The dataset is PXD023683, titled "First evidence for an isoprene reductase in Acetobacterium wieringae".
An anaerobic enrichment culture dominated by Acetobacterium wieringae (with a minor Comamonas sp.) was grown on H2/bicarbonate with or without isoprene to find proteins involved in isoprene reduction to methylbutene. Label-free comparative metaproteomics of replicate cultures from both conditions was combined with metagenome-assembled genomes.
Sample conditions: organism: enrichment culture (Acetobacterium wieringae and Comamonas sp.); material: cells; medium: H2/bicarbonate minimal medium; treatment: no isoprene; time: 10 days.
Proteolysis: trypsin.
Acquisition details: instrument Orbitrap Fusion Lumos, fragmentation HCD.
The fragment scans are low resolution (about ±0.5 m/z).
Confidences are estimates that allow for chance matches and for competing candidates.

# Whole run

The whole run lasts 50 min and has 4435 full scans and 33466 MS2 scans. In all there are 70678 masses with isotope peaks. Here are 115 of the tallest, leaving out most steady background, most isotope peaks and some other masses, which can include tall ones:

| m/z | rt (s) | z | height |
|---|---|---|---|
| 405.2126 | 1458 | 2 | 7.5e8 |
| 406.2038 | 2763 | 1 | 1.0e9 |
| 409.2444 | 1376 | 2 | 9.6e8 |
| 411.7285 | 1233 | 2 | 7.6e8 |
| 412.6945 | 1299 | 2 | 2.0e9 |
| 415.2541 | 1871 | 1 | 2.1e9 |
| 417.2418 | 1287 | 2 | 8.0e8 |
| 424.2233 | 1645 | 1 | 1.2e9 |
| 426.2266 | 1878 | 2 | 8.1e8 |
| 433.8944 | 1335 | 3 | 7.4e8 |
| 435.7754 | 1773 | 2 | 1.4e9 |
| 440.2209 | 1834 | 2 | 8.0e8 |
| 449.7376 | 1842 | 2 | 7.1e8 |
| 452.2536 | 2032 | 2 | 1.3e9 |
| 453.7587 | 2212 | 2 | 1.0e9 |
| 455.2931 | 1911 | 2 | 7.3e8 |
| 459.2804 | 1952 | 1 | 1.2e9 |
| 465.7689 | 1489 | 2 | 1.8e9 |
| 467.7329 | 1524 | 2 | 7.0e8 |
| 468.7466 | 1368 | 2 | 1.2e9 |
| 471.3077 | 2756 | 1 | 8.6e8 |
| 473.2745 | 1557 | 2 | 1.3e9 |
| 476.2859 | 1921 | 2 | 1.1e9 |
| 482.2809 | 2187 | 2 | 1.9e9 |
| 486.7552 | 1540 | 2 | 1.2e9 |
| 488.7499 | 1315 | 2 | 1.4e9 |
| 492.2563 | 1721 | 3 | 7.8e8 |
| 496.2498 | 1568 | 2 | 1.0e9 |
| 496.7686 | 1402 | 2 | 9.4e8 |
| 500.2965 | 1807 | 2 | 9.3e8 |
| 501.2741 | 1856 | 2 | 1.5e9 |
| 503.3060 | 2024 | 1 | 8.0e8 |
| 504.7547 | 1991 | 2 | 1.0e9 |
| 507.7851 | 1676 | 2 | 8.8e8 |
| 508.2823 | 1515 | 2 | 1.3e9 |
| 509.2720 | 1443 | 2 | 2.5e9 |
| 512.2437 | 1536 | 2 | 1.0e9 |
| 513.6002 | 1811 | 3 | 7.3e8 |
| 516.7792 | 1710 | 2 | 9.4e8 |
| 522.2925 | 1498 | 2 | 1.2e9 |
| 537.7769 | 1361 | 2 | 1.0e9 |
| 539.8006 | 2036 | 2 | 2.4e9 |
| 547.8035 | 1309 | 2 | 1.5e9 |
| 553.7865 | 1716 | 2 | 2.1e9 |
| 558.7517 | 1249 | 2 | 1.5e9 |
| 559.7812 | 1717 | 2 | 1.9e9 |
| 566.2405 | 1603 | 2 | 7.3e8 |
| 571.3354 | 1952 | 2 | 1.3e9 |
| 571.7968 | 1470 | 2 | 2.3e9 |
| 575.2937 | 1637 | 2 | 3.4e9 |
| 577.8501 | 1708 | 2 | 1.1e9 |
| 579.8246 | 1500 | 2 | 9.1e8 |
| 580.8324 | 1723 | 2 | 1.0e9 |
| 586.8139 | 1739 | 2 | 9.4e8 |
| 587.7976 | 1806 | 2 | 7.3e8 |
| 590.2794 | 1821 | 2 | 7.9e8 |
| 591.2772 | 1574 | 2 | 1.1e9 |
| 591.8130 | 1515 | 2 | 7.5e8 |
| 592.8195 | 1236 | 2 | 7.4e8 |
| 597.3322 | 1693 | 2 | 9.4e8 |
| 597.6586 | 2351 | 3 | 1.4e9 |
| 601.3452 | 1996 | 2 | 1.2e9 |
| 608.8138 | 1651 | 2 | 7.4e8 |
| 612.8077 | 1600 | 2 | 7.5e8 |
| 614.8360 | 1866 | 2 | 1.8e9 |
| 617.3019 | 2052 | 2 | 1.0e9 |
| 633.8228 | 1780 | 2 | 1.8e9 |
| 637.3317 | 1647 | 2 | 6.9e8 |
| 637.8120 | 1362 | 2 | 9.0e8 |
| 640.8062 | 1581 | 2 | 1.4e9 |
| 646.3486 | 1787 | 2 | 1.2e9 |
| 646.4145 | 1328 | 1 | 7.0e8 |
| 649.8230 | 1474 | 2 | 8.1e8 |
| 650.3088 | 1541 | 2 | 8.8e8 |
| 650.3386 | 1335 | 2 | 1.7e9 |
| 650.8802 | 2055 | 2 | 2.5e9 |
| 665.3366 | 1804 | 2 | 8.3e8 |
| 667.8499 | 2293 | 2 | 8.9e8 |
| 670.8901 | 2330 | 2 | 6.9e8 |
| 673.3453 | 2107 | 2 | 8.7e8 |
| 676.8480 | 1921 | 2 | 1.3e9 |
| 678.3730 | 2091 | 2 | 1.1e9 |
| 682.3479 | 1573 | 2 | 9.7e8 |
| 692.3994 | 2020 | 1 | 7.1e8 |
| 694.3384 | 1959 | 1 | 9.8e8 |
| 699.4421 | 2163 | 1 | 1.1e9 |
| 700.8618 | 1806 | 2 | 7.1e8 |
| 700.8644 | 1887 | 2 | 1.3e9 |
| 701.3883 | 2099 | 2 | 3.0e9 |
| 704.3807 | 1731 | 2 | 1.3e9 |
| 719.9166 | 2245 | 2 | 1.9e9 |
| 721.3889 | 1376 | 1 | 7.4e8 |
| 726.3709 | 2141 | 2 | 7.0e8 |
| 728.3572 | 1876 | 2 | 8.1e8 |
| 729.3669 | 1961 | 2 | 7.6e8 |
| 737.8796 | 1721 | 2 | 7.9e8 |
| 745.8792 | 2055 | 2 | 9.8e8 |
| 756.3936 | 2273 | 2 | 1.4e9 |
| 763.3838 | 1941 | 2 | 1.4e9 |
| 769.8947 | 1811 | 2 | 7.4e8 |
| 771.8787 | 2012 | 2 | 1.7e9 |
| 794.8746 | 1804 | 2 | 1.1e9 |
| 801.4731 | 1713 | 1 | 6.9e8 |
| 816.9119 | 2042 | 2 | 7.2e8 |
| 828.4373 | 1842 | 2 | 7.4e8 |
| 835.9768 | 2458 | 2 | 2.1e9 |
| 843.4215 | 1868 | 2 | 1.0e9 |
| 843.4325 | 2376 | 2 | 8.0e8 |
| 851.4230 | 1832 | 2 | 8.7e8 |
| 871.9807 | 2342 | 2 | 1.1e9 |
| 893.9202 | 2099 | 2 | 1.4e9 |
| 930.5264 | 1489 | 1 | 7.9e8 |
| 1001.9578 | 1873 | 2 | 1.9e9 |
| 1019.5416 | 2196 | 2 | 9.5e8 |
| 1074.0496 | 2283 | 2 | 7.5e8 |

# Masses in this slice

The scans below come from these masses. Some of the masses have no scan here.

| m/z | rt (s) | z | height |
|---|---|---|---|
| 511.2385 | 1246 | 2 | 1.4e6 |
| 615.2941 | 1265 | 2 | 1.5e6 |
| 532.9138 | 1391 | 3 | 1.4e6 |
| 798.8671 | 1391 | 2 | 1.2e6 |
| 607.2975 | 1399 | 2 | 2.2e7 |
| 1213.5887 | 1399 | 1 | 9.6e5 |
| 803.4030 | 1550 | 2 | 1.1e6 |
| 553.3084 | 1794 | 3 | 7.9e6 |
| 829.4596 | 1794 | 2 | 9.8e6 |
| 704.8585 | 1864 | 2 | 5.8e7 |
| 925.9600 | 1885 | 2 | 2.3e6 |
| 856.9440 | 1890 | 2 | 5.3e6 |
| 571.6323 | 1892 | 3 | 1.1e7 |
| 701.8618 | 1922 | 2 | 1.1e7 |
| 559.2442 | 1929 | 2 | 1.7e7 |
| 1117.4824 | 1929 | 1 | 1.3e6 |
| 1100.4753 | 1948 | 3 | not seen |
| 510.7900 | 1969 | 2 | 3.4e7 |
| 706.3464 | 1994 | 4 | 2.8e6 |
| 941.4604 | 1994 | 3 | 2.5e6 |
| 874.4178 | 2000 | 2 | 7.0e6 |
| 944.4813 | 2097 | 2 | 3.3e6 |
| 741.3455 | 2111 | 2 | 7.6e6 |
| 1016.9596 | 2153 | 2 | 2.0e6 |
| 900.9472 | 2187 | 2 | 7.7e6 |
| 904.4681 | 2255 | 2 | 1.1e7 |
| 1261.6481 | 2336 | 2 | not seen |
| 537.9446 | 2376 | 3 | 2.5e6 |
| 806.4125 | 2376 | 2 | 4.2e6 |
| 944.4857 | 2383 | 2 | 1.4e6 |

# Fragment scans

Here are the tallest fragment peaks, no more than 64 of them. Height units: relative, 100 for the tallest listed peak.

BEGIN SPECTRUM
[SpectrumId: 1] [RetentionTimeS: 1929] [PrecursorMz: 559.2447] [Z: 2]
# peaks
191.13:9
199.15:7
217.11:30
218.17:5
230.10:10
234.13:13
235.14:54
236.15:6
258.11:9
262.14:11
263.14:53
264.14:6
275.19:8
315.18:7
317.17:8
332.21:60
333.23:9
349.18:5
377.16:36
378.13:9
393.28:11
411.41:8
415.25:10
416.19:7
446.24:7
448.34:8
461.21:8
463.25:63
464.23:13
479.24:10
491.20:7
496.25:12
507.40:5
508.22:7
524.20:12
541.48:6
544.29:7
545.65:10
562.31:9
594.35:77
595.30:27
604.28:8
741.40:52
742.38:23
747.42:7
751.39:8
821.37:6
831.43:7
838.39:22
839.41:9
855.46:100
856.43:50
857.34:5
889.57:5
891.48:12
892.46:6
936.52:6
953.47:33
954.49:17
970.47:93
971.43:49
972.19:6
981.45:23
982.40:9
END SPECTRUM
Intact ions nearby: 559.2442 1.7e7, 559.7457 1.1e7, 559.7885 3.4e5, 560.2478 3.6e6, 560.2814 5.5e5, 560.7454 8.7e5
Peptide candidates:
#1 FDNFMMGQK	high
Peak labels:
m/z 275.19: y2+
m/z 332.21: y3+
m/z 463.25: y4+
m/z 594.35: y5+
m/z 741.40: y6+
m/z 855.46: y7+
m/z 970.47: y8+
m/z 263.14: b2+
m/z 377.16: b3+
m/z 524.20: b4+
m/z 258.11: y2-NH3+
m/z 315.18: y3-NH3+
m/z 446.24: y4-NH3+
m/z 838.39: y7-NH3+
m/z 235.14: a2+
m/z 349.18: a3+
m/z 496.25: a4+
m/z 953.47: y8-NH3+ or b8-H2O+
m/z 378.13: b3+ iso1
m/z 464.23: y4+ iso1
m/z 595.30: y5+ iso1
m/z 742.38: y6+ iso1
m/z 839.41: y7-NH3+ iso1
m/z 856.43: y7+ iso1

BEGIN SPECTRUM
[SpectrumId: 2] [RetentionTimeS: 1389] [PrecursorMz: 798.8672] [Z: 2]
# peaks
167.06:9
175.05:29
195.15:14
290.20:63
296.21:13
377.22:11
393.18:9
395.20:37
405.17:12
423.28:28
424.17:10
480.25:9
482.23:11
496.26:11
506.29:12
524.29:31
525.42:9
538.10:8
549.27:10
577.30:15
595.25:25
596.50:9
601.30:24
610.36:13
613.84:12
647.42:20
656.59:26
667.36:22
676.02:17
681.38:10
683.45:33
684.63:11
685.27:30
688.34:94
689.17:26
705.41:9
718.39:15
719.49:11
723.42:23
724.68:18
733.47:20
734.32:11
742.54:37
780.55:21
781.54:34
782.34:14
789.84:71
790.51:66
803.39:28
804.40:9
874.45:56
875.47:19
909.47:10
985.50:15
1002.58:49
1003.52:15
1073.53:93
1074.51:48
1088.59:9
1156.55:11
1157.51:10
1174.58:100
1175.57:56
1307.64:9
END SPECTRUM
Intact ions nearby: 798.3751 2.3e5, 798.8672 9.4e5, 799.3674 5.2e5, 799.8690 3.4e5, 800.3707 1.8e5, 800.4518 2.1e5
Peptide candidates:
#1 IDGHTAQADSPVDDR	high
Peak labels:
m/z 175.05: y1+
m/z 290.20: y2+
m/z 405.17: y3+
m/z 601.30: y5+
m/z 688.34: y6+
m/z 803.39: y7+
m/z 874.45: y8+
m/z 1002.58: y9+
m/z 1073.53: y10+
m/z 1174.58: y11+
m/z 656.59: y12++
m/z 685.27: y13++
m/z 742.54: y14++
m/z 423.28: b4+
m/z 524.29: b5+
m/z 595.25: b6+
m/z 723.42: b7+
m/z 909.47: b9+
m/z 1307.64: b13+
m/z 985.50: y9-NH3+
m/z 1156.55: y11-H2O+
m/z 506.29: b5-H2O+
m/z 577.30: b6-H2O+
m/z 705.41: b7-H2O+
m/z 395.20: a4+
m/z 496.26: a5+
m/z 789.84: precursor-H2O++
m/z 424.17: b4+ iso1
m/z 525.42: b5+ iso1
m/z 689.17: y6+ iso1
m/z 804.40: y7+ iso1
m/z 875.47: y8+ iso1
m/z 1003.52: y9+ iso1
m/z 1074.51: y10+ iso1
m/z 1175.57: y11+ iso1

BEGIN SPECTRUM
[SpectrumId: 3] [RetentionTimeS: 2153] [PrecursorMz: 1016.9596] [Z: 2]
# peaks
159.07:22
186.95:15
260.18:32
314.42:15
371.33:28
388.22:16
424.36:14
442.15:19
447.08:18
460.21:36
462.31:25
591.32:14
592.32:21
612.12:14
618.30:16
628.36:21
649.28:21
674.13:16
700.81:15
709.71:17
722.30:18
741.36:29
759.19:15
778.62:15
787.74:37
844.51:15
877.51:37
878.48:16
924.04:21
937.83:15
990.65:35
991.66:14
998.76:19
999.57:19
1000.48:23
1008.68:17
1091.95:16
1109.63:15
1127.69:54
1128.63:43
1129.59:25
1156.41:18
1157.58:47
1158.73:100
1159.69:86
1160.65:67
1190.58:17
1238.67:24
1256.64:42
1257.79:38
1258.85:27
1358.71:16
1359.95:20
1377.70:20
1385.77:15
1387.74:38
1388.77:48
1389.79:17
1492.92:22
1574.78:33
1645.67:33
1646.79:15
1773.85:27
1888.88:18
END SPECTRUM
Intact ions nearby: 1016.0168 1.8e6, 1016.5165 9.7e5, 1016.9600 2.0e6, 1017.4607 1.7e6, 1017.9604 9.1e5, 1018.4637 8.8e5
Peptide candidates:
#1 SVDSAWMEHIDNMEQLK	high
Peak labels:
m/z 260.18: y2+
m/z 388.22: y3+
m/z 877.51: y7+
m/z 990.65: y8+
m/z 1127.69: y9+
m/z 1256.64: y10+
m/z 1387.74: y11+
m/z 787.74: y12++
m/z 924.04: y15++
m/z 460.21: b5+
m/z 1385.77: b12+
m/z 1645.67: b14+
m/z 1773.85: b15+
m/z 1109.63: y9-H2O+
m/z 1238.67: y10-H2O+
m/z 778.62: y12-H2O++
m/z 442.15: b5-H2O+
m/z 628.36: b6-H2O+
m/z 618.30: a6+
m/z 371.33: y3-NH3+ or b4-H2O+
m/z 878.48: y7+ iso1
m/z 991.66: y8+ iso1
m/z 1128.63: y9+ iso1
m/z 1257.79: y10+ iso1
m/z 1646.79: b14+ iso1

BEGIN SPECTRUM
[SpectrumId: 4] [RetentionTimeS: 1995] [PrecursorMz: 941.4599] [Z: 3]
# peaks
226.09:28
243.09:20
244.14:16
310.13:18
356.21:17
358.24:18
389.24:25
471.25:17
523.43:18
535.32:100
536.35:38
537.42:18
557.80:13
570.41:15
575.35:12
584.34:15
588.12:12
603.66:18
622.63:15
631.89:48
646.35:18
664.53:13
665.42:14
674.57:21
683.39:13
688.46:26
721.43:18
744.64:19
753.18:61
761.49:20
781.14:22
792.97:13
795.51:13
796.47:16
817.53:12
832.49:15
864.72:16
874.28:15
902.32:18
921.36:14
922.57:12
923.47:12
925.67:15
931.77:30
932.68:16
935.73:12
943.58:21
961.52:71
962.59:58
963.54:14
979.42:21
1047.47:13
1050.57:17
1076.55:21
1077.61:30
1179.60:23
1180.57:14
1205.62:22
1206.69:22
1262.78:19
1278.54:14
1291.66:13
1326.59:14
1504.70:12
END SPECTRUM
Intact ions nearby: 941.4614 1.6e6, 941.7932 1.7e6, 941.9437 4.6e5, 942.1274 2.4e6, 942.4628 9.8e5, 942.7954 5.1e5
Peptide candidates:
#1 DKNILHMSHEGLELEDPSLEPQYK	high
Peak labels:
m/z 310.13: y2+
m/z 535.32: y4+
m/z 389.24: y6++
m/z 961.52: y8+
m/z 781.14: y13++
m/z 358.24: b3+
m/z 471.25: b4+
m/z 584.34: b5+
m/z 721.43: b6+
m/z 631.89: b11++
m/z 688.46: b12++
m/z 1504.70: b13+
m/z 753.18: b13++
m/z 931.77: b16++
m/z 646.35: y5-H2O+
m/z 226.09: b2-H2O+
m/z 874.28: y15++ or b15++
m/z 1076.55: y9+ or b9+
m/z 1205.62: y10+ or b10+
m/z 935.73: precursor-H2O+++
m/z 536.35: y4+ iso1

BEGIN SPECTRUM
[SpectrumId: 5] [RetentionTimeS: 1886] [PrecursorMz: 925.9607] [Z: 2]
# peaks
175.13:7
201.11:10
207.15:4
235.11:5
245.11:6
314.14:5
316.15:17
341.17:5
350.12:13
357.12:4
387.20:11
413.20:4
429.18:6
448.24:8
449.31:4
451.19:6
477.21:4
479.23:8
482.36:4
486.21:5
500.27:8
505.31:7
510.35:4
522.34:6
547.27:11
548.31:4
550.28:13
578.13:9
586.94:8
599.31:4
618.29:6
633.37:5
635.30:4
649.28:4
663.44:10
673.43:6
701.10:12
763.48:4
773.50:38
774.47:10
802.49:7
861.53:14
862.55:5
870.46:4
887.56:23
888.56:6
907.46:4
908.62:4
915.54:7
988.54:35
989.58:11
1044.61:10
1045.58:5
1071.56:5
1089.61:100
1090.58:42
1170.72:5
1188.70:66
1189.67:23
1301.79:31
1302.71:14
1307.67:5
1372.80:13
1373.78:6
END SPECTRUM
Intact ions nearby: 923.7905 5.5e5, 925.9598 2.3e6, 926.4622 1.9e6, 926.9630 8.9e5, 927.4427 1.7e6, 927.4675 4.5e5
Peptide candidates:
#1 YADEALVTTNPEVSSVR	high
Peak labels:
m/z 175.13: y1+
m/z 448.24: y4+
m/z 547.27: y5+
m/z 773.50: y7+
m/z 887.56: y8+
m/z 988.54: y9+
m/z 1089.61: y10+
m/z 1188.70: y11+
m/z 1301.79: y12+
m/z 1372.80: y13+
m/z 235.11: b2+
m/z 350.12: b3+
m/z 479.23: b4+
m/z 550.28: b5+
m/z 663.44: b6+
m/z 870.46: y8-NH3+
m/z 1071.56: y10-H2O+
m/z 1170.72: y11-H2O+
m/z 207.15: a2+
m/z 451.19: a4+
m/z 522.34: a5+
m/z 635.30: a6+
m/z 548.31: y5+ iso1
m/z 774.47: y7+ iso1
m/z 888.56: y8+ iso1
m/z 989.58: y9+ iso1
m/z 1090.58: y10+ iso1
m/z 1189.67: y11+ iso1
m/z 1302.71: y12+ iso1
m/z 1373.78: y13+ iso1

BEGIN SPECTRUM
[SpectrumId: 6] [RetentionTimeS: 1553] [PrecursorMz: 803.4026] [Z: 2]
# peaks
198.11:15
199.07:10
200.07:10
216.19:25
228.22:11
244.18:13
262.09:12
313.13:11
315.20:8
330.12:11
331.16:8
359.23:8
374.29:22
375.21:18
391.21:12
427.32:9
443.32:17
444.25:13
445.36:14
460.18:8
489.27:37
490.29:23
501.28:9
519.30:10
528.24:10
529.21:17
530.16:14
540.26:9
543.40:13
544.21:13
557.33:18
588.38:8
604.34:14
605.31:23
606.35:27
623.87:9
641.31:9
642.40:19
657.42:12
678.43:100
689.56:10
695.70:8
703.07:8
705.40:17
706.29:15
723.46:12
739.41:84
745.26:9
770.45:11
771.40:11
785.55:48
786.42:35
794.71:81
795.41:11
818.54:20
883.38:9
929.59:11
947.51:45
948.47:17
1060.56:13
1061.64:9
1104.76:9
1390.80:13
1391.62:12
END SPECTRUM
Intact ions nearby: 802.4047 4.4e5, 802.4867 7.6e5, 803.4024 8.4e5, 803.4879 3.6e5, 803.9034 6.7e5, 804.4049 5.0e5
Peptide candidates:
#1 QSSENIEIVSKEDK	high
Peak labels:
m/z 262.09: y2+
m/z 391.21: y3+
m/z 519.30: y4+
m/z 606.35: y5+
m/z 705.40: y6+
m/z 818.54: y7+
m/z 947.51: y8+
m/z 1060.56: y9+
m/z 1390.80: y12+
m/z 739.41: y13++
m/z 216.19: b2+
m/z 244.18: y2-H2O+
m/z 501.28: y4-H2O+
m/z 198.11: b2-H2O+
m/z 528.24: b5-H2O+
m/z 529.21: b5-NH3+
m/z 641.31: b6-H2O+
m/z 642.40: b6-NH3+
m/z 770.45: b7-H2O+
m/z 883.38: b8-H2O+
m/z 794.71: precursor-H2O++
m/z 948.47: y8+ iso1
m/z 1061.64: y9+ iso1
m/z 1391.62: y12+ iso1

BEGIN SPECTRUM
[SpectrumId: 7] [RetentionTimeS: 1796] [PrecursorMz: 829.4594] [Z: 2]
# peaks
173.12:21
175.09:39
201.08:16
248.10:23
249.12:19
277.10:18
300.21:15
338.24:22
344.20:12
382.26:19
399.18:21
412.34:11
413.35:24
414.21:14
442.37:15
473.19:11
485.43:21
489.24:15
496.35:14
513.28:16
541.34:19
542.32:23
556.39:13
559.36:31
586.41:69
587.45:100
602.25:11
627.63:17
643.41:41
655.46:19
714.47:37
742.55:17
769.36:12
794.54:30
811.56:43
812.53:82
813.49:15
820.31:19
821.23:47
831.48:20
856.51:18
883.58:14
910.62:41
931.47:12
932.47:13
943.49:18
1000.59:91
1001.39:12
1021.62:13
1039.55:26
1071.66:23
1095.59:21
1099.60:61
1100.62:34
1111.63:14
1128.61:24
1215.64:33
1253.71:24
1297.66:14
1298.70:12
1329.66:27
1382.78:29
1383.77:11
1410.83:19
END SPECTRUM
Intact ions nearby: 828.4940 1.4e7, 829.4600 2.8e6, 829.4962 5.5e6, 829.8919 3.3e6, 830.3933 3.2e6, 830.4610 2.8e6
Peptide candidates:
#1 QRIDTLGVSEPTITK	high
Peak labels:
m/z 248.10: y2+
m/z 559.36: y5+
m/z 931.47: y9+
m/z 513.28: b4+
m/z 883.58: b8+
m/z 1099.60: b10+
m/z 1297.66: b12+
m/z 1410.83: b13+
m/z 344.20: y3-NH3+
m/z 542.32: y5-NH3+
m/z 856.51: y8-H2O+
m/z 1128.61: y11-NH3+
m/z 496.35: b4-NH3+
m/z 485.43: a4+
m/z 586.41: a5+
m/z 820.31: precursor-H2O++
m/z 1100.62: b10+ iso1
m/z 1298.70: b12+ iso1

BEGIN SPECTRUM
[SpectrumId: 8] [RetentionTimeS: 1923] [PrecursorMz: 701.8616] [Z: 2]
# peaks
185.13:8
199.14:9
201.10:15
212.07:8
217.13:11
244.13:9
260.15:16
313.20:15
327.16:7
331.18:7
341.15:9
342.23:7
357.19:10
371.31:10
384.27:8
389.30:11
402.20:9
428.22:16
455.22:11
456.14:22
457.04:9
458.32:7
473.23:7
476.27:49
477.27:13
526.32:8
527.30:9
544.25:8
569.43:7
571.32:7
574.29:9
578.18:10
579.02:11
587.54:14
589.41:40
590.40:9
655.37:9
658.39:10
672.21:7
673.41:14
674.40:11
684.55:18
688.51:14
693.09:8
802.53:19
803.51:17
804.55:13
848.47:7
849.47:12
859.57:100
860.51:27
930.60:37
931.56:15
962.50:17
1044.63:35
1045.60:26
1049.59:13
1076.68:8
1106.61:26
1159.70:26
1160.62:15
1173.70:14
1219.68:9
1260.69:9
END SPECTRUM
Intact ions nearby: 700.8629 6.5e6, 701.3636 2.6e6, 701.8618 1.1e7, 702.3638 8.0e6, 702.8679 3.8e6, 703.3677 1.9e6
Peptide candidates:
#1 AATDNAGNVISELK	high
Peak labels:
m/z 260.15: y2+
m/z 389.30: y3+
m/z 476.27: y4+
m/z 589.41: y5+
m/z 688.51: y6+
m/z 802.53: y7+
m/z 859.57: y8+
m/z 930.60: y9+
m/z 1044.63: y10+
m/z 1159.70: y11+
m/z 1260.69: y12+
m/z 244.13: b3+
m/z 473.23: b5+
m/z 544.25: b6+
m/z 371.31: y3-H2O+
m/z 458.32: y4-H2O+
m/z 341.15: b4-H2O+
m/z 455.22: b5-H2O+
m/z 456.14: b5-NH3+
m/z 526.32: b6-H2O+
m/z 527.30: b6-NH3+
m/z 331.18: a4+
m/z 693.09: precursor-H2O++
m/z 457.04: b5-NH3+ iso1
m/z 477.27: y4+ iso1
m/z 590.40: y5+ iso1
m/z 860.51: y8+ iso1
m/z 931.56: y9+ iso1
m/z 1045.60: y10+ iso1
m/z 1160.62: y11+ iso1

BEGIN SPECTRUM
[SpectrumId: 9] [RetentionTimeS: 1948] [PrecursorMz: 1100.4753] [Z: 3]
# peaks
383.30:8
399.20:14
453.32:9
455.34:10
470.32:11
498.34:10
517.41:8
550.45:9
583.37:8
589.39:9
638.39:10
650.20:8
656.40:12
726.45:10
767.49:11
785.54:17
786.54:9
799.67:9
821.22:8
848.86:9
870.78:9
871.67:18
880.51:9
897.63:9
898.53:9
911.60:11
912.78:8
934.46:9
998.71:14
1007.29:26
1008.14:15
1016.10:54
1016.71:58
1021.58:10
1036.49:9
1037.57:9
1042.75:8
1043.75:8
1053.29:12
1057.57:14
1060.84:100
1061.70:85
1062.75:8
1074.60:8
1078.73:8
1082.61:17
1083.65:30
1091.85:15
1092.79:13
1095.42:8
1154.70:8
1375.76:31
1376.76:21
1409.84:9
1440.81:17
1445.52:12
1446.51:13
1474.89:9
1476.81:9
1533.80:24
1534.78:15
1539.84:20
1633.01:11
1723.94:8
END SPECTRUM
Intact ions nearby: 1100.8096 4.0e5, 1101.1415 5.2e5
Peptide candidates:
#1 TATHPQNGASFADLGEDEMEVGMGQHGEGGGGR	fairly high
Peak labels:
m/z 589.39: y7+
m/z 726.45: y8+
m/z 911.60: y10+
m/z 550.45: y12++
m/z 1445.52: y29++
m/z 650.20: b13++
m/z 799.67: b16++
m/z 785.54: y16-H2O++
m/z 1060.84: y32-H2O+++
m/z 1095.42: b11-NH3+
m/z 583.37: b12-H2O++
m/z 1375.76: b27-H2O++
m/z 383.30: a4+
m/z 912.78: y10+ iso1

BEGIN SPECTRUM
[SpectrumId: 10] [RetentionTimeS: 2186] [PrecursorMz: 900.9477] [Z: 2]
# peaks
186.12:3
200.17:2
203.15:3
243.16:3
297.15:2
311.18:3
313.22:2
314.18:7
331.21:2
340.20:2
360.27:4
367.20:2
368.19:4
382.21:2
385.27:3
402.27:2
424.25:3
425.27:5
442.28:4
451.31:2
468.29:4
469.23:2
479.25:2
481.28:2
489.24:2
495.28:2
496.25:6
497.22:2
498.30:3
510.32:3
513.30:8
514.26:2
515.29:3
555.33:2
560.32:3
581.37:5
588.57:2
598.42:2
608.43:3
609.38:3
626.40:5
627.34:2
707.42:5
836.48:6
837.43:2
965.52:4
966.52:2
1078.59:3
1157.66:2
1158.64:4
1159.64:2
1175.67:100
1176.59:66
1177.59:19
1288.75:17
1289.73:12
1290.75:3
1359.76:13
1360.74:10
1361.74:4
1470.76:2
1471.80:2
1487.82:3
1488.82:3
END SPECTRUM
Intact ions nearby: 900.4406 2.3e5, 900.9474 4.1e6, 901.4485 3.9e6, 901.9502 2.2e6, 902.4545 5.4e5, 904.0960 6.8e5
Peptide candidates:
#1 AGGQQALPLEEFAEQGR	high
Peak labels:
m/z 360.27: y3+
m/z 489.24: y4+
m/z 560.32: y5+
m/z 707.42: y6+
m/z 1078.59: y9+
m/z 1175.67: y10+
m/z 588.57: y10++
m/z 1288.75: y11+
m/z 1359.76: y12+
m/z 1487.82: y13+
m/z 186.12: b3+
m/z 314.18: b4+
m/z 442.28: b5+
m/z 513.30: b6+
m/z 626.40: b7+
m/z 1157.66: y10-H2O+
m/z 1158.64: y10-NH3+
m/z 1470.76: y13-NH3+
m/z 297.15: b4-NH3+
m/z 424.25: b5-H2O+
m/z 425.27: b5-NH3+
m/z 495.28: b6-H2O+
m/z 496.25: b6-NH3+
m/z 608.43: b7-H2O+
m/z 598.42: a7+
m/z 497.22: b6-NH3+ iso1
m/z 514.26: b6+ iso1
m/z 627.34: b7+ iso1
m/z 1159.64: y10-NH3+ iso1
m/z 1176.59: y10+ iso1
m/z 1289.73: y11+ iso1
m/z 1360.74: y12+ iso1
m/z 1471.80: y13-NH3+ iso1
m/z 1488.82: y13+ iso1

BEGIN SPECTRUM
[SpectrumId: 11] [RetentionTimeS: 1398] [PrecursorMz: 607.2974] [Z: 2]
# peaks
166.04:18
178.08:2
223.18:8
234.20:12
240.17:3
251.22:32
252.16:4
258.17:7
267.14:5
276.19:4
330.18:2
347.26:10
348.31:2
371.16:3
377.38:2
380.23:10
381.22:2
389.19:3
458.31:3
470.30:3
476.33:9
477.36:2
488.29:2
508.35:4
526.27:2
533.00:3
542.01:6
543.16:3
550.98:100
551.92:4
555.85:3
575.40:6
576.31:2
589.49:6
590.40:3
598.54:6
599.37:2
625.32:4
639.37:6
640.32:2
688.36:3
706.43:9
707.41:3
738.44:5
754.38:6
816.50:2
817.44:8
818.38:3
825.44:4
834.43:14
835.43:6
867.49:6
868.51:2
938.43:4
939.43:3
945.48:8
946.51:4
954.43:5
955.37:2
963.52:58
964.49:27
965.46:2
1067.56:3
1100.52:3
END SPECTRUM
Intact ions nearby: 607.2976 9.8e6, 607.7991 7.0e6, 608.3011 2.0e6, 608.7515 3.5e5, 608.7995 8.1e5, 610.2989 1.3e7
Peptide candidates:
#1 IHEQMVEAEK	high
Peak labels:
m/z 276.19: y2+
m/z 347.26: y3+
m/z 476.33: y4+
m/z 575.40: y5+
m/z 706.43: y6+
m/z 834.43: y7+
m/z 963.52: y8+
m/z 1100.52: y9+
m/z 550.98: y9++
m/z 251.22: b2+
m/z 380.23: b3+
m/z 508.35: b4+
m/z 639.37: b5+
m/z 738.44: b6+
m/z 867.49: b7+
m/z 938.43: b8+
m/z 1067.56: b9+
m/z 258.17: y2-H2O+
m/z 458.31: y4-H2O+
m/z 688.36: y6-H2O+
m/z 816.50: y7-H2O+
m/z 817.44: y7-NH3+
m/z 945.48: y8-H2O+
m/z 234.20: b2-NH3+
m/z 223.18: a2+
m/z 381.22: b3+ iso1
m/z 477.36: y4+ iso1
m/z 576.31: y5+ iso1
m/z 640.32: b5+ iso1
m/z 707.41: y6+ iso1
m/z 818.38: y7-NH3+ iso1
m/z 835.43: y7+ iso1
m/z 868.51: b7+ iso1
m/z 939.43: b8+ iso1
m/z 964.49: y8+ iso1

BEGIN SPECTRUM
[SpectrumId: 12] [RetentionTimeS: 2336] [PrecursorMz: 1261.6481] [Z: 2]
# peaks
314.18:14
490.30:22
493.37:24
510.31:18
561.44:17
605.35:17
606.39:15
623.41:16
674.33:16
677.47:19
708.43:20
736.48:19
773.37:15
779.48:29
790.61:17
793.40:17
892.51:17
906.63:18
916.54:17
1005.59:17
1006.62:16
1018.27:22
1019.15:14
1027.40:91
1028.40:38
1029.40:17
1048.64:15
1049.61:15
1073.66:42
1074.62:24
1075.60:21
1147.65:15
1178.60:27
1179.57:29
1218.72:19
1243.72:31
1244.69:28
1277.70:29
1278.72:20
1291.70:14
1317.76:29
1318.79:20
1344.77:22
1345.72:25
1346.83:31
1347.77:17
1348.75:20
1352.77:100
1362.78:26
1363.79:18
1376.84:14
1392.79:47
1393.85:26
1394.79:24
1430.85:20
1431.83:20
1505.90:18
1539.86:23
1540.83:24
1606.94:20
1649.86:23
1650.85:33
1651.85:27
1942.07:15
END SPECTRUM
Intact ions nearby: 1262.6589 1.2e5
Peptide candidates:
#1 TVIVNDNQVYVVTNAIAANDFNK	fairly high
Peak labels:
m/z 708.43: y6+
m/z 779.48: y7+
m/z 892.51: y8+
m/z 1178.60: y11+
m/z 1277.70: y12+
m/z 1376.84: y13+
m/z 1539.86: y14+
m/z 314.18: b3+
m/z 1344.77: b12+
m/z 510.31: b5-NH3+
m/z 1278.72: y12+ iso1
m/z 1540.83: y14+ iso1

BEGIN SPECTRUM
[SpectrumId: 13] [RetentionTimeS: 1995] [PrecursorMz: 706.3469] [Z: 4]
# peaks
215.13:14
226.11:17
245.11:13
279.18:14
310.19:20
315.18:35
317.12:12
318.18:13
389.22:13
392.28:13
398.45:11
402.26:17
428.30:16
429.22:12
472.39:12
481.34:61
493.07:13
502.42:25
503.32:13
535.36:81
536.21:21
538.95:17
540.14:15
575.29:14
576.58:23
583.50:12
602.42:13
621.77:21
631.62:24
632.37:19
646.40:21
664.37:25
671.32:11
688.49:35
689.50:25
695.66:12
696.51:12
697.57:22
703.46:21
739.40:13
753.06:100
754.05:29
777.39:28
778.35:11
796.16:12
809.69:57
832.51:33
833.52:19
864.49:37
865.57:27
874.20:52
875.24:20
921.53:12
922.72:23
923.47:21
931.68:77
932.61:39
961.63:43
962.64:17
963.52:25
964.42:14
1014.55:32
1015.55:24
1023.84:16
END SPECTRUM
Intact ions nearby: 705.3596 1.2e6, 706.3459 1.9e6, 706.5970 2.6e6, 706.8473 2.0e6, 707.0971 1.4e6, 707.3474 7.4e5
Same neutral mass as scan 4, in a different charge state and at about the same time. Shared peaks include that scan's b12++, b13++, b16++, y2+, y4+, y6++ and y8+.
Peptide candidates:
#1 DKNILHMSHEGLELEDPSLEPQYK	high
Peak labels:
m/z 310.19: y2+
m/z 535.36: y4+
m/z 664.37: y5+
m/z 777.39: y6+
m/z 389.22: y6++
m/z 864.49: y7+
m/z 961.63: y8+
m/z 481.34: y8++
m/z 688.49: b12++
m/z 753.06: b13++
m/z 931.68: b16++
m/z 1023.84: b18++
m/z 646.40: y5-H2O+
m/z 226.11: b2-H2O+
m/z 703.46: b6-H2O+
m/z 921.53: b8-H2O+
m/z 1014.55: b18-H2O++
m/z 538.95: b9++ or y9++
m/z 809.69: y14++ or b14++
m/z 874.20: y15++ or b15++
m/z 536.21: y4+ iso1
m/z 778.35: y6+ iso1
m/z 962.64: y8+ iso1

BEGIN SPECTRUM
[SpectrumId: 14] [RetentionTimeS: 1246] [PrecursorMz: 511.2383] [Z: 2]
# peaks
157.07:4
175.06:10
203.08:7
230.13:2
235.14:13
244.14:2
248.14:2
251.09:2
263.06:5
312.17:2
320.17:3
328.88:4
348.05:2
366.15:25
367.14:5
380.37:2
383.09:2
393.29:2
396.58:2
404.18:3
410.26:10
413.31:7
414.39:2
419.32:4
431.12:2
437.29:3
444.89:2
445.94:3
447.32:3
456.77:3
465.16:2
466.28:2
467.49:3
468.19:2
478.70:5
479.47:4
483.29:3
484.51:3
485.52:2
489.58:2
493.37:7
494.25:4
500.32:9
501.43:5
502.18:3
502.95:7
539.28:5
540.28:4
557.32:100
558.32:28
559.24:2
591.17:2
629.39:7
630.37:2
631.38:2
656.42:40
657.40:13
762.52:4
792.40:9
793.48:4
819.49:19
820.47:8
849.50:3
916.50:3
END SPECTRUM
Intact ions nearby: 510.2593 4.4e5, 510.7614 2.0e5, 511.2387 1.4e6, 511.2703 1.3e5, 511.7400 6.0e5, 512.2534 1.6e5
Peptide candidates:
#1 SDYVGSTHR	high
Peak labels:
m/z 312.17: y2+
m/z 413.31: y3+
m/z 500.32: y4+
m/z 557.32: y5+
m/z 656.42: y6+
m/z 819.49: y7+
m/z 410.26: y7++
m/z 203.08: b2+
m/z 366.15: b3+
m/z 465.16: b4+
m/z 483.29: y4-NH3+
m/z 539.28: y5-H2O+
m/z 916.50: y8-H2O+
m/z 447.32: b4-H2O+
m/z 437.29: a4+
m/z 175.06: a2+ or y1+
m/z 367.14: b3+ iso1
m/z 414.39: y3+ iso1
m/z 558.32: y5+ iso1
m/z 657.40: y6+ iso1
m/z 820.47: y7+ iso1

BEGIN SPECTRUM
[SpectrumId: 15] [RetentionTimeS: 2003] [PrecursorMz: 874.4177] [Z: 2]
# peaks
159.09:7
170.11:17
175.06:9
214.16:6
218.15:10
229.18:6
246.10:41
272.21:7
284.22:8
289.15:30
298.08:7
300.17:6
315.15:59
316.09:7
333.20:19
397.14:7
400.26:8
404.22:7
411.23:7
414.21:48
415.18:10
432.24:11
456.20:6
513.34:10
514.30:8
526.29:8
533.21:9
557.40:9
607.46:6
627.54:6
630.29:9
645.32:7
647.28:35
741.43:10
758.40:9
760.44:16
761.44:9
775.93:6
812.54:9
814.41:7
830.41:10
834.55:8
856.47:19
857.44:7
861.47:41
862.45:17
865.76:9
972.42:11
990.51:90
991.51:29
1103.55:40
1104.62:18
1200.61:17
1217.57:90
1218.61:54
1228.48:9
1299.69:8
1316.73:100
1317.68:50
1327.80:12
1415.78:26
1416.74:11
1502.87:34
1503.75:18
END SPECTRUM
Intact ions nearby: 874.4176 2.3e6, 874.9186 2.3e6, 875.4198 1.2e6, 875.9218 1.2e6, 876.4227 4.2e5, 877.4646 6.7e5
Peptide candidates:
#1 NMSVVNIETINEDNR	high
Peak labels:
m/z 175.06: y1+
m/z 289.15: y2+
m/z 533.21: y4+
m/z 647.28: y5+
m/z 760.44: y6+
m/z 861.47: y7+
m/z 990.51: y8+
m/z 1103.55: y9+
m/z 1217.57: y10+
m/z 1316.73: y11+
m/z 1415.78: y12+
m/z 1502.87: y13+
m/z 246.10: b2+
m/z 333.20: b3+
m/z 432.24: b4+
m/z 645.32: b6+
m/z 758.40: b7+
m/z 272.21: y2-NH3+
m/z 630.29: y5-NH3+
m/z 972.42: y8-H2O+
m/z 1200.61: y10-NH3+
m/z 1299.69: y11-NH3+
m/z 229.18: b2-NH3+
m/z 315.15: b3-H2O+
m/z 414.21: b4-H2O+
m/z 513.34: b5-H2O+
m/z 627.54: b6-H2O+
m/z 741.43: b7-NH3+
m/z 218.15: a2+
m/z 865.76: precursor-H2O++
m/z 761.44: y6+ iso1
m/z 862.45: y7+ iso1
m/z 991.51: y8+ iso1
m/z 1104.62: y9+ iso1
m/z 1218.61: y10+ iso1
m/z 1317.68: y11+ iso1
m/z 1416.74: y12+ iso1
m/z 1503.75: y13+ iso1

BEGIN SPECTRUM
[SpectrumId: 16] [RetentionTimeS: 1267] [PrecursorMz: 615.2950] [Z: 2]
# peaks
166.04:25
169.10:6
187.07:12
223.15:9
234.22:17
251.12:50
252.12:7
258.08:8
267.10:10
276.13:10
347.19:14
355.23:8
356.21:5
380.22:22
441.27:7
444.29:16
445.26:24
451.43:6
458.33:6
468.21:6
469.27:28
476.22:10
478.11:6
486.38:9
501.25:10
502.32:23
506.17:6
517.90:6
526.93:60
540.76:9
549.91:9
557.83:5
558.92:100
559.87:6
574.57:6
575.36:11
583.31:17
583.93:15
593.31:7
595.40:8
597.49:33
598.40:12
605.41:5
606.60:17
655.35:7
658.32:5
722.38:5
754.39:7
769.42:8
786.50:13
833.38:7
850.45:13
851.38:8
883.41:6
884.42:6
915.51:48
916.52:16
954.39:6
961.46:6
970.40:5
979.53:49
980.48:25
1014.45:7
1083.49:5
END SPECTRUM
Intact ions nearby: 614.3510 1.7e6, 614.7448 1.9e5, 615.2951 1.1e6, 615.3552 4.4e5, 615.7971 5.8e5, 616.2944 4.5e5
Against scan 11, this peptide measures about 16.00 Da heavier. Recurring here: that scan's b2+, b3+, y2+, y3+, y4+ and y5+. Moved by the same mass: that scan's b5+ to 655.35, b6+ to 754.39, b7+ to 883.41, b8+ to 954.39, b9+ to 1083.49.
Peptide candidates:
#1 IHEQM[Oxidation]VEAEK	high
Peak labels:
m/z 276.13: y2+
m/z 347.19: y3+
m/z 476.22: y4+
m/z 575.36: y5+
m/z 722.38: y6+
m/z 850.45: y7+
m/z 979.53: y8+
m/z 558.92: y9++
m/z 251.12: b2+
m/z 380.22: b3+
m/z 655.35: b5+
m/z 754.39: b6+
m/z 883.41: b7+
m/z 954.39: b8+
m/z 1083.49: b9+
m/z 258.08: y2-H2O+
m/z 458.33: y4-H2O+
m/z 833.38: y7-NH3+
m/z 961.46: y8-H2O+
m/z 549.91: y9-H2O++
m/z 223.15: a2+
m/z 606.60: precursor-H2O++
m/z 851.38: y7+ iso1
m/z 980.48: y8+ iso1

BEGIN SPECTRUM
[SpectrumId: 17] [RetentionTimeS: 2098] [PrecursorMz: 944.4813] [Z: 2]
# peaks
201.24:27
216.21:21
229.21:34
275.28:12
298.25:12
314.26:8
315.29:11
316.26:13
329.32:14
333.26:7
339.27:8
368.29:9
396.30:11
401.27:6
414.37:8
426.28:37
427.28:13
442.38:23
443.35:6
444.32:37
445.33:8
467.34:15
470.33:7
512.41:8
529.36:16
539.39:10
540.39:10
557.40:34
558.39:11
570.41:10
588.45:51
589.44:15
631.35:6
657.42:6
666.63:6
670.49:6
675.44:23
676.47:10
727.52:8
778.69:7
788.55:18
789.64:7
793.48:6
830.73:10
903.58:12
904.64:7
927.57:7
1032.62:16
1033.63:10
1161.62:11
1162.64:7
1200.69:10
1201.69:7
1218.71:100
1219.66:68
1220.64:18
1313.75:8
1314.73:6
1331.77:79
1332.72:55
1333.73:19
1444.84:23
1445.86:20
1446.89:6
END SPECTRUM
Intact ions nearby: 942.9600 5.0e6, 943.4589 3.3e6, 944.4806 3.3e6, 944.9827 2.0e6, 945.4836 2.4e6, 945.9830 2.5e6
Peptide candidates:
#1 DLSQIIGEEDLSPTDKK	high
Peak labels:
m/z 275.28: y2+
m/z 588.45: y5+
m/z 675.44: y6+
m/z 788.55: y7+
m/z 903.58: y8+
m/z 1032.62: y9+
m/z 1161.62: y10+
m/z 1218.71: y11+
m/z 1331.77: y12+
m/z 666.63: y12++
m/z 1444.84: y13+
m/z 830.73: y15++
m/z 229.21: b2+
m/z 316.26: b3+
m/z 444.32: b4+
m/z 557.40: b5+
m/z 670.49: b6+
m/z 727.52: b7+
m/z 570.41: y5-H2O+
m/z 1200.69: y11-H2O+
m/z 1313.75: y12-H2O+
m/z 298.25: b3-H2O+
m/z 426.28: b4-H2O+
m/z 539.39: b5-H2O+
m/z 201.24: a2+
m/z 529.36: a5+
m/z 445.33: b4+ iso1
m/z 558.39: b5+ iso1
m/z 589.44: y5+ iso1
m/z 676.47: y6+ iso1
m/z 789.64: y7+ iso1
m/z 904.64: y8+ iso1
m/z 1033.63: y9+ iso1
m/z 1162.64: y10+ iso1
m/z 1219.66: y11+ iso1
m/z 1332.72: y12+ iso1
m/z 1445.86: y13+ iso1

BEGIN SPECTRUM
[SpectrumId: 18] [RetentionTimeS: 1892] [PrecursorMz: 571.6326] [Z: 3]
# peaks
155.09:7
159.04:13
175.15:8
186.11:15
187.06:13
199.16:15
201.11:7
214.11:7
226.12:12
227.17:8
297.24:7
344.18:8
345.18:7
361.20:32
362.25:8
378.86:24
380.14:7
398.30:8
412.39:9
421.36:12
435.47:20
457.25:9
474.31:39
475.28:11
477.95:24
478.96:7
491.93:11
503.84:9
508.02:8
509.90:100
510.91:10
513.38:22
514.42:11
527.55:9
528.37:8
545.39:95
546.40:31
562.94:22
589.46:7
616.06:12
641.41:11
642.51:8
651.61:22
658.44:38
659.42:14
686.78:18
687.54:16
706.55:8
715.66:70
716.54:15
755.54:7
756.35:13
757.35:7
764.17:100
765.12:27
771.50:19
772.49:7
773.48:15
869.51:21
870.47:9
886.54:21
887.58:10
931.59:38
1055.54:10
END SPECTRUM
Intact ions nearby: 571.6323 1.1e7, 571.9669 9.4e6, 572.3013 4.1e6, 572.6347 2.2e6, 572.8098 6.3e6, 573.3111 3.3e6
Peptide candidates:
#1 ADPGAATDKDLIALGER	high
Peak labels:
m/z 175.15: y1+
m/z 361.20: y3+
m/z 474.31: y4+
m/z 545.39: y5+
m/z 658.44: y6+
m/z 771.50: y7+
m/z 886.54: y8+
m/z 508.02: y9++
m/z 616.06: y11++
m/z 651.61: y12++
m/z 686.78: y13++
m/z 715.66: y14++
m/z 764.17: y15++
m/z 509.90: y15+++
m/z 1055.54: b11+
m/z 344.18: y3-NH3+
m/z 457.25: y4-NH3+
m/z 641.41: y6-NH3+
m/z 869.51: y8-NH3+
m/z 706.55: y14-H2O++
m/z 159.04: a2+
m/z 362.25: y3+ iso1
m/z 475.28: y4+ iso1
m/z 546.40: y5+ iso1
m/z 659.42: y6+ iso1
m/z 772.49: y7+ iso1
m/z 870.47: y8-NH3+ iso1
m/z 887.58: y8+ iso1

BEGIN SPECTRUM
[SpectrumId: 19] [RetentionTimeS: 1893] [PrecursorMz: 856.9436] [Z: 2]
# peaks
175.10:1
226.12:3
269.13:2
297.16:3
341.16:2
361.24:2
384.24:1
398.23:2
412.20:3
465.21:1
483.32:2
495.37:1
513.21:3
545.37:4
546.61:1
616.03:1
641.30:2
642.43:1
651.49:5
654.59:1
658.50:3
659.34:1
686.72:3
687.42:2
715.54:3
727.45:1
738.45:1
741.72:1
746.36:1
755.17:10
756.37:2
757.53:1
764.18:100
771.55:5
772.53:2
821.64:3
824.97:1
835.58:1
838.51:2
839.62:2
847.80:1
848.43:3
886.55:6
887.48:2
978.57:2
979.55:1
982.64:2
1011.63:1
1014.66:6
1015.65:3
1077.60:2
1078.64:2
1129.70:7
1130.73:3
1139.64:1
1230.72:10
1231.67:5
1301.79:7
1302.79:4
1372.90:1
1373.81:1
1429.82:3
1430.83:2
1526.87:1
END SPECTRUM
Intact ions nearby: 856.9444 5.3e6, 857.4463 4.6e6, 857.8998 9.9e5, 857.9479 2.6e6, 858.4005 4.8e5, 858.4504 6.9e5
The same neutral mass as scan 18, in a different charge state and at about the same time. Shared peaks include that scan's y3+, y5+, y6+, y7+, y8+, y12++, y14++ and y15++.
Peptide candidates:
#1 ADPGAATDKDLIALGER	high
Peak labels:
m/z 361.24: y3+
m/z 545.37: y5+
m/z 658.50: y6+
m/z 771.55: y7+
m/z 886.55: y8+
m/z 1014.66: y9+
m/z 1129.70: y10+
m/z 1230.72: y11+
m/z 1301.79: y12+
m/z 651.49: y12++
m/z 1429.82: y14+
m/z 715.54: y14++
m/z 764.18: y15++
m/z 821.64: y16++
m/z 412.20: b5+
m/z 755.17: y15-H2O++
m/z 659.34: y6+ iso1
m/z 772.53: y7+ iso1
m/z 887.48: y8+ iso1
m/z 1015.65: y9+ iso1
m/z 1130.73: y10+ iso1
m/z 1231.67: y11+ iso1
m/z 1302.79: y12+ iso1
m/z 1430.83: y14+ iso1

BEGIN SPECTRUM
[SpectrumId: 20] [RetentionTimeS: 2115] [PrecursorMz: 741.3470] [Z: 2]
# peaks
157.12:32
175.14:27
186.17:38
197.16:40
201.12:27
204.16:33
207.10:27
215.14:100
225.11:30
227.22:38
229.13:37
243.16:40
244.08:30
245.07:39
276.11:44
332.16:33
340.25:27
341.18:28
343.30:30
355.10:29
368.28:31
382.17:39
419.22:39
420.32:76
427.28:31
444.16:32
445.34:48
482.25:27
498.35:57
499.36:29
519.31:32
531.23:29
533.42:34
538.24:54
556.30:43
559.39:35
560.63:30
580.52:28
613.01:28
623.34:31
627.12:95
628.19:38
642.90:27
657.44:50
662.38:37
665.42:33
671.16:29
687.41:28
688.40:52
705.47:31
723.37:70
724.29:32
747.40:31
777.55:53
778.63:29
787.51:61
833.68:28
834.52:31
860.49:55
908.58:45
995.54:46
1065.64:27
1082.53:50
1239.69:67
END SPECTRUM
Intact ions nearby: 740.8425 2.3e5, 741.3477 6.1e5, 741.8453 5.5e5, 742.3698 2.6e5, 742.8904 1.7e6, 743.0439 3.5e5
Peptide candidates:
#1 EIDESMLMITN[Deamidated]GK	fairly high
Peak labels:
m/z 204.16: y2+
m/z 420.32: y4+
m/z 533.42: y5+
m/z 777.55: y7+
m/z 908.58: y8+
m/z 995.54: y9+
m/z 498.35: y9++
m/z 1239.69: y11+
m/z 243.16: b2+
m/z 705.47: b6+
m/z 340.25: b3-H2O+
m/z 341.18: b3-NH3+
m/z 556.30: b5-H2O+
m/z 687.41: b6-H2O+
m/z 215.14: a2+
m/z 778.63: y7+ iso1

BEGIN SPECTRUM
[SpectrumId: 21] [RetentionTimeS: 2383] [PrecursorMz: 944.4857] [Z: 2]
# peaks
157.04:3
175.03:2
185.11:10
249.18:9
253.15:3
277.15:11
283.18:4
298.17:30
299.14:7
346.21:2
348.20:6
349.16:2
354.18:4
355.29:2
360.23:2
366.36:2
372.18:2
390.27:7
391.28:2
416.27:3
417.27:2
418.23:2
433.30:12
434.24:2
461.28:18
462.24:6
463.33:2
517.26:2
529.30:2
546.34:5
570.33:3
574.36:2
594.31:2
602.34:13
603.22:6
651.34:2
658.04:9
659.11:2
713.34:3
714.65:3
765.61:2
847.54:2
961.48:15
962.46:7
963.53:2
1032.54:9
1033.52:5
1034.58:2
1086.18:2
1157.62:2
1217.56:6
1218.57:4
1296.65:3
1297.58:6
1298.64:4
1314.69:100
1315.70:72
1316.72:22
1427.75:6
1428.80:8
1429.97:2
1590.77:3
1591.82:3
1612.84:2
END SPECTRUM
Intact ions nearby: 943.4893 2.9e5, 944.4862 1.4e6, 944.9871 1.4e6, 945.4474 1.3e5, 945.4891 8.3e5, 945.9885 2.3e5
Peptide candidates:
#1 AILYIPGQAPFDYYTR	high
Peak labels:
m/z 175.03: y1+
m/z 602.34: y4+
m/z 961.48: y7+
m/z 1032.54: y8+
m/z 1217.56: y10+
m/z 1314.69: y11+
m/z 658.04: y11++
m/z 1427.75: y12+
m/z 714.65: y12++
m/z 1590.77: y13+
m/z 185.11: b2+
m/z 298.17: b3+
m/z 461.28: b4+
m/z 574.36: b5+
m/z 1612.84: b14+
m/z 1296.65: y11-H2O+
m/z 1297.58: y11-NH3+
m/z 433.30: a4+
m/z 546.34: a5+
m/z 462.24: b4+ iso1
m/z 603.22: y4+ iso1
m/z 962.46: y7+ iso1
m/z 1033.52: y8+ iso1
m/z 1218.57: y10+ iso1
m/z 1298.64: y11-NH3+ iso1
m/z 1315.70: y11+ iso1
m/z 1591.82: y13+ iso1

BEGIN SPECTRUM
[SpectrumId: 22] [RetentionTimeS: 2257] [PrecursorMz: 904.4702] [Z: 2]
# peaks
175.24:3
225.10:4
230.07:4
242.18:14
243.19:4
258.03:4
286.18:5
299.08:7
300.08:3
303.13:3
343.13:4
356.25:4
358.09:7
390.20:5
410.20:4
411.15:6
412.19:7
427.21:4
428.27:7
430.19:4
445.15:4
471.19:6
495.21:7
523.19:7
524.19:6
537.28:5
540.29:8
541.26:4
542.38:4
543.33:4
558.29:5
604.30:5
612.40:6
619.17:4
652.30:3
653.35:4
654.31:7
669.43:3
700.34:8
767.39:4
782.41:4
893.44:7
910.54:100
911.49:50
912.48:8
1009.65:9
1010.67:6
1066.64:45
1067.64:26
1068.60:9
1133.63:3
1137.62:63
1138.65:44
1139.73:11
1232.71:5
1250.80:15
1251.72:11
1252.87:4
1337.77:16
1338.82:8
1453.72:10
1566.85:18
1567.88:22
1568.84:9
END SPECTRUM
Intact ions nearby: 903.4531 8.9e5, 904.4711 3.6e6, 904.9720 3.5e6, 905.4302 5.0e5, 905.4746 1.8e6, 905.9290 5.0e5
Peptide candidates:
#1 IQNDSIAGVPLYFSQR	high
Peak labels:
m/z 175.24: y1+
m/z 303.13: y2+
m/z 390.20: y3+
m/z 537.28: y4+
m/z 700.34: y5+
m/z 910.54: y7+
m/z 1009.65: y8+
m/z 1066.64: y9+
m/z 1137.62: y10+
m/z 1250.80: y11+
m/z 1337.77: y12+
m/z 669.43: y12++
m/z 1566.85: y14+
m/z 242.18: b2+
m/z 356.25: b3+
m/z 471.19: b4+
m/z 558.29: b5+
m/z 286.18: y2-NH3+
m/z 893.44: y7-NH3+
m/z 1232.71: y11-H2O+
m/z 225.10: b2-NH3+
m/z 540.29: b5-H2O+
m/z 653.35: b6-H2O+
m/z 654.31: b6-NH3+
m/z 782.41: b8-NH3+
m/z 911.49: y7+ iso1
m/z 1010.67: y8+ iso1
m/z 1067.64: y9+ iso1
m/z 1138.65: y10+ iso1
m/z 1251.72: y11+ iso1
m/z 1338.82: y12+ iso1

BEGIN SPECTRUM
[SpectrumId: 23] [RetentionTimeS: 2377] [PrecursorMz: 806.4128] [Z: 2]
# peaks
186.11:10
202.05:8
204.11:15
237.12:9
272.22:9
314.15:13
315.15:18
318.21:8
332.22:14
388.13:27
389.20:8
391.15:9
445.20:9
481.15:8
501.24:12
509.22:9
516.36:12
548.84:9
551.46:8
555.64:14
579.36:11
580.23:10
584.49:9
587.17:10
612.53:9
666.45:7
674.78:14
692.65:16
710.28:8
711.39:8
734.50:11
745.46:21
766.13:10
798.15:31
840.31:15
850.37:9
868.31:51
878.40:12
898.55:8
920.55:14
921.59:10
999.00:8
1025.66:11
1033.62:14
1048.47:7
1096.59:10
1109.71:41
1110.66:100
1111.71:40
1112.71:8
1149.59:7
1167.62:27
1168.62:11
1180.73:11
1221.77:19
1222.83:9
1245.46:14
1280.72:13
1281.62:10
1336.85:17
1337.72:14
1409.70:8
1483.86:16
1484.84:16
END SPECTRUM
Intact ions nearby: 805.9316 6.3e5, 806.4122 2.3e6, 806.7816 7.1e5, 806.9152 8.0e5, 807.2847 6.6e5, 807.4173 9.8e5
Peptide candidates:
#1 KFDGMLDAFAALQGK	high
Peak labels:
m/z 204.11: y2+
m/z 332.22: y3+
m/z 445.20: y4+
m/z 516.36: y5+
m/z 734.50: y7+
m/z 920.55: y9+
m/z 1033.62: y10+
m/z 1221.77: y12+
m/z 1336.85: y13+
m/z 1483.86: y14+
m/z 391.15: b3+
m/z 579.36: b5+
m/z 692.65: b6+
m/z 878.40: b8+
m/z 1025.66: b9+
m/z 1096.59: b10+
m/z 1167.62: b11+
m/z 584.49: b11++
m/z 1280.72: b12+
m/z 186.11: y2-H2O+
m/z 314.15: y3-H2O+
m/z 315.15: y3-NH3+
m/z 1149.59: b11-H2O+
m/z 551.46: a5+
m/z 921.59: y9+ iso1
m/z 1168.62: b11+ iso1
m/z 1222.83: y12+ iso1
m/z 1281.62: b12+ iso1
m/z 1337.72: y13+ iso1
m/z 1484.84: y14+ iso1

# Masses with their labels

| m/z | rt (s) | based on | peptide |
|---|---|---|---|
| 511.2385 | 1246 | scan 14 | SDYVGSTHR |
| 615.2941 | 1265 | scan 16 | IHEQM[Oxidation]VEAEK |
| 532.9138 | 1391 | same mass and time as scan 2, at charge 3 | IDGHTAQADSPVDDR |
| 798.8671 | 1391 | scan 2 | IDGHTAQADSPVDDR |
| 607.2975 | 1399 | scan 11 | IHEQMVEAEK |
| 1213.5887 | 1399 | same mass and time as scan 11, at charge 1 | IHEQMVEAEK |
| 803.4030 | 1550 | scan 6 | QSSENIEIVSKEDK |
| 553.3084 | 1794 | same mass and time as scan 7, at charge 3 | QRIDTLGVSEPTITK |
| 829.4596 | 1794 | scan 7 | QRIDTLGVSEPTITK |
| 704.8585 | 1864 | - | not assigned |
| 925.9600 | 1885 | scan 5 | YADEALVTTNPEVSSVR |
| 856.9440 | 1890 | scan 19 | ADPGAATDKDLIALGER |
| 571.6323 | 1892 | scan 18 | ADPGAATDKDLIALGER |
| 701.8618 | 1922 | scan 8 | AATDNAGNVISELK |
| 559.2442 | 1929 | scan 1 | FDNFMMGQK |
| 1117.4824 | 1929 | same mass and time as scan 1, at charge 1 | FDNFMMGQK |
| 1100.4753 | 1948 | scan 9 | TATHPQNGASFADLGEDEMEVGMGQHGEGGGGR |
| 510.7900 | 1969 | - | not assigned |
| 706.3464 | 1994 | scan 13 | DKNILHMSHEGLELEDPSLEPQYK |
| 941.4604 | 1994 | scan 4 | DKNILHMSHEGLELEDPSLEPQYK |
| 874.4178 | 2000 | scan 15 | NMSVVNIETINEDNR |
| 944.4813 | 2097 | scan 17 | DLSQIIGEEDLSPTDKK |
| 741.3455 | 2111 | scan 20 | EIDESMLMITN[Deamidated]GK |
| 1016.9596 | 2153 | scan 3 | SVDSAWMEHIDNMEQLK |
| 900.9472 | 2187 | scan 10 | AGGQQALPLEEFAEQGR |
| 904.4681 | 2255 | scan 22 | IQNDSIAGVPLYFSQR |
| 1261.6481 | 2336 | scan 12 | TVIVNDNQVYVVTNAIAANDFNK |
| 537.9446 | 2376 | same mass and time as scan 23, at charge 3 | KFDGMLDAFAALQGK |
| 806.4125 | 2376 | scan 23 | KFDGMLDAFAALQGK |
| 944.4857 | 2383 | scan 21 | AILYIPGQAPFDYYTR |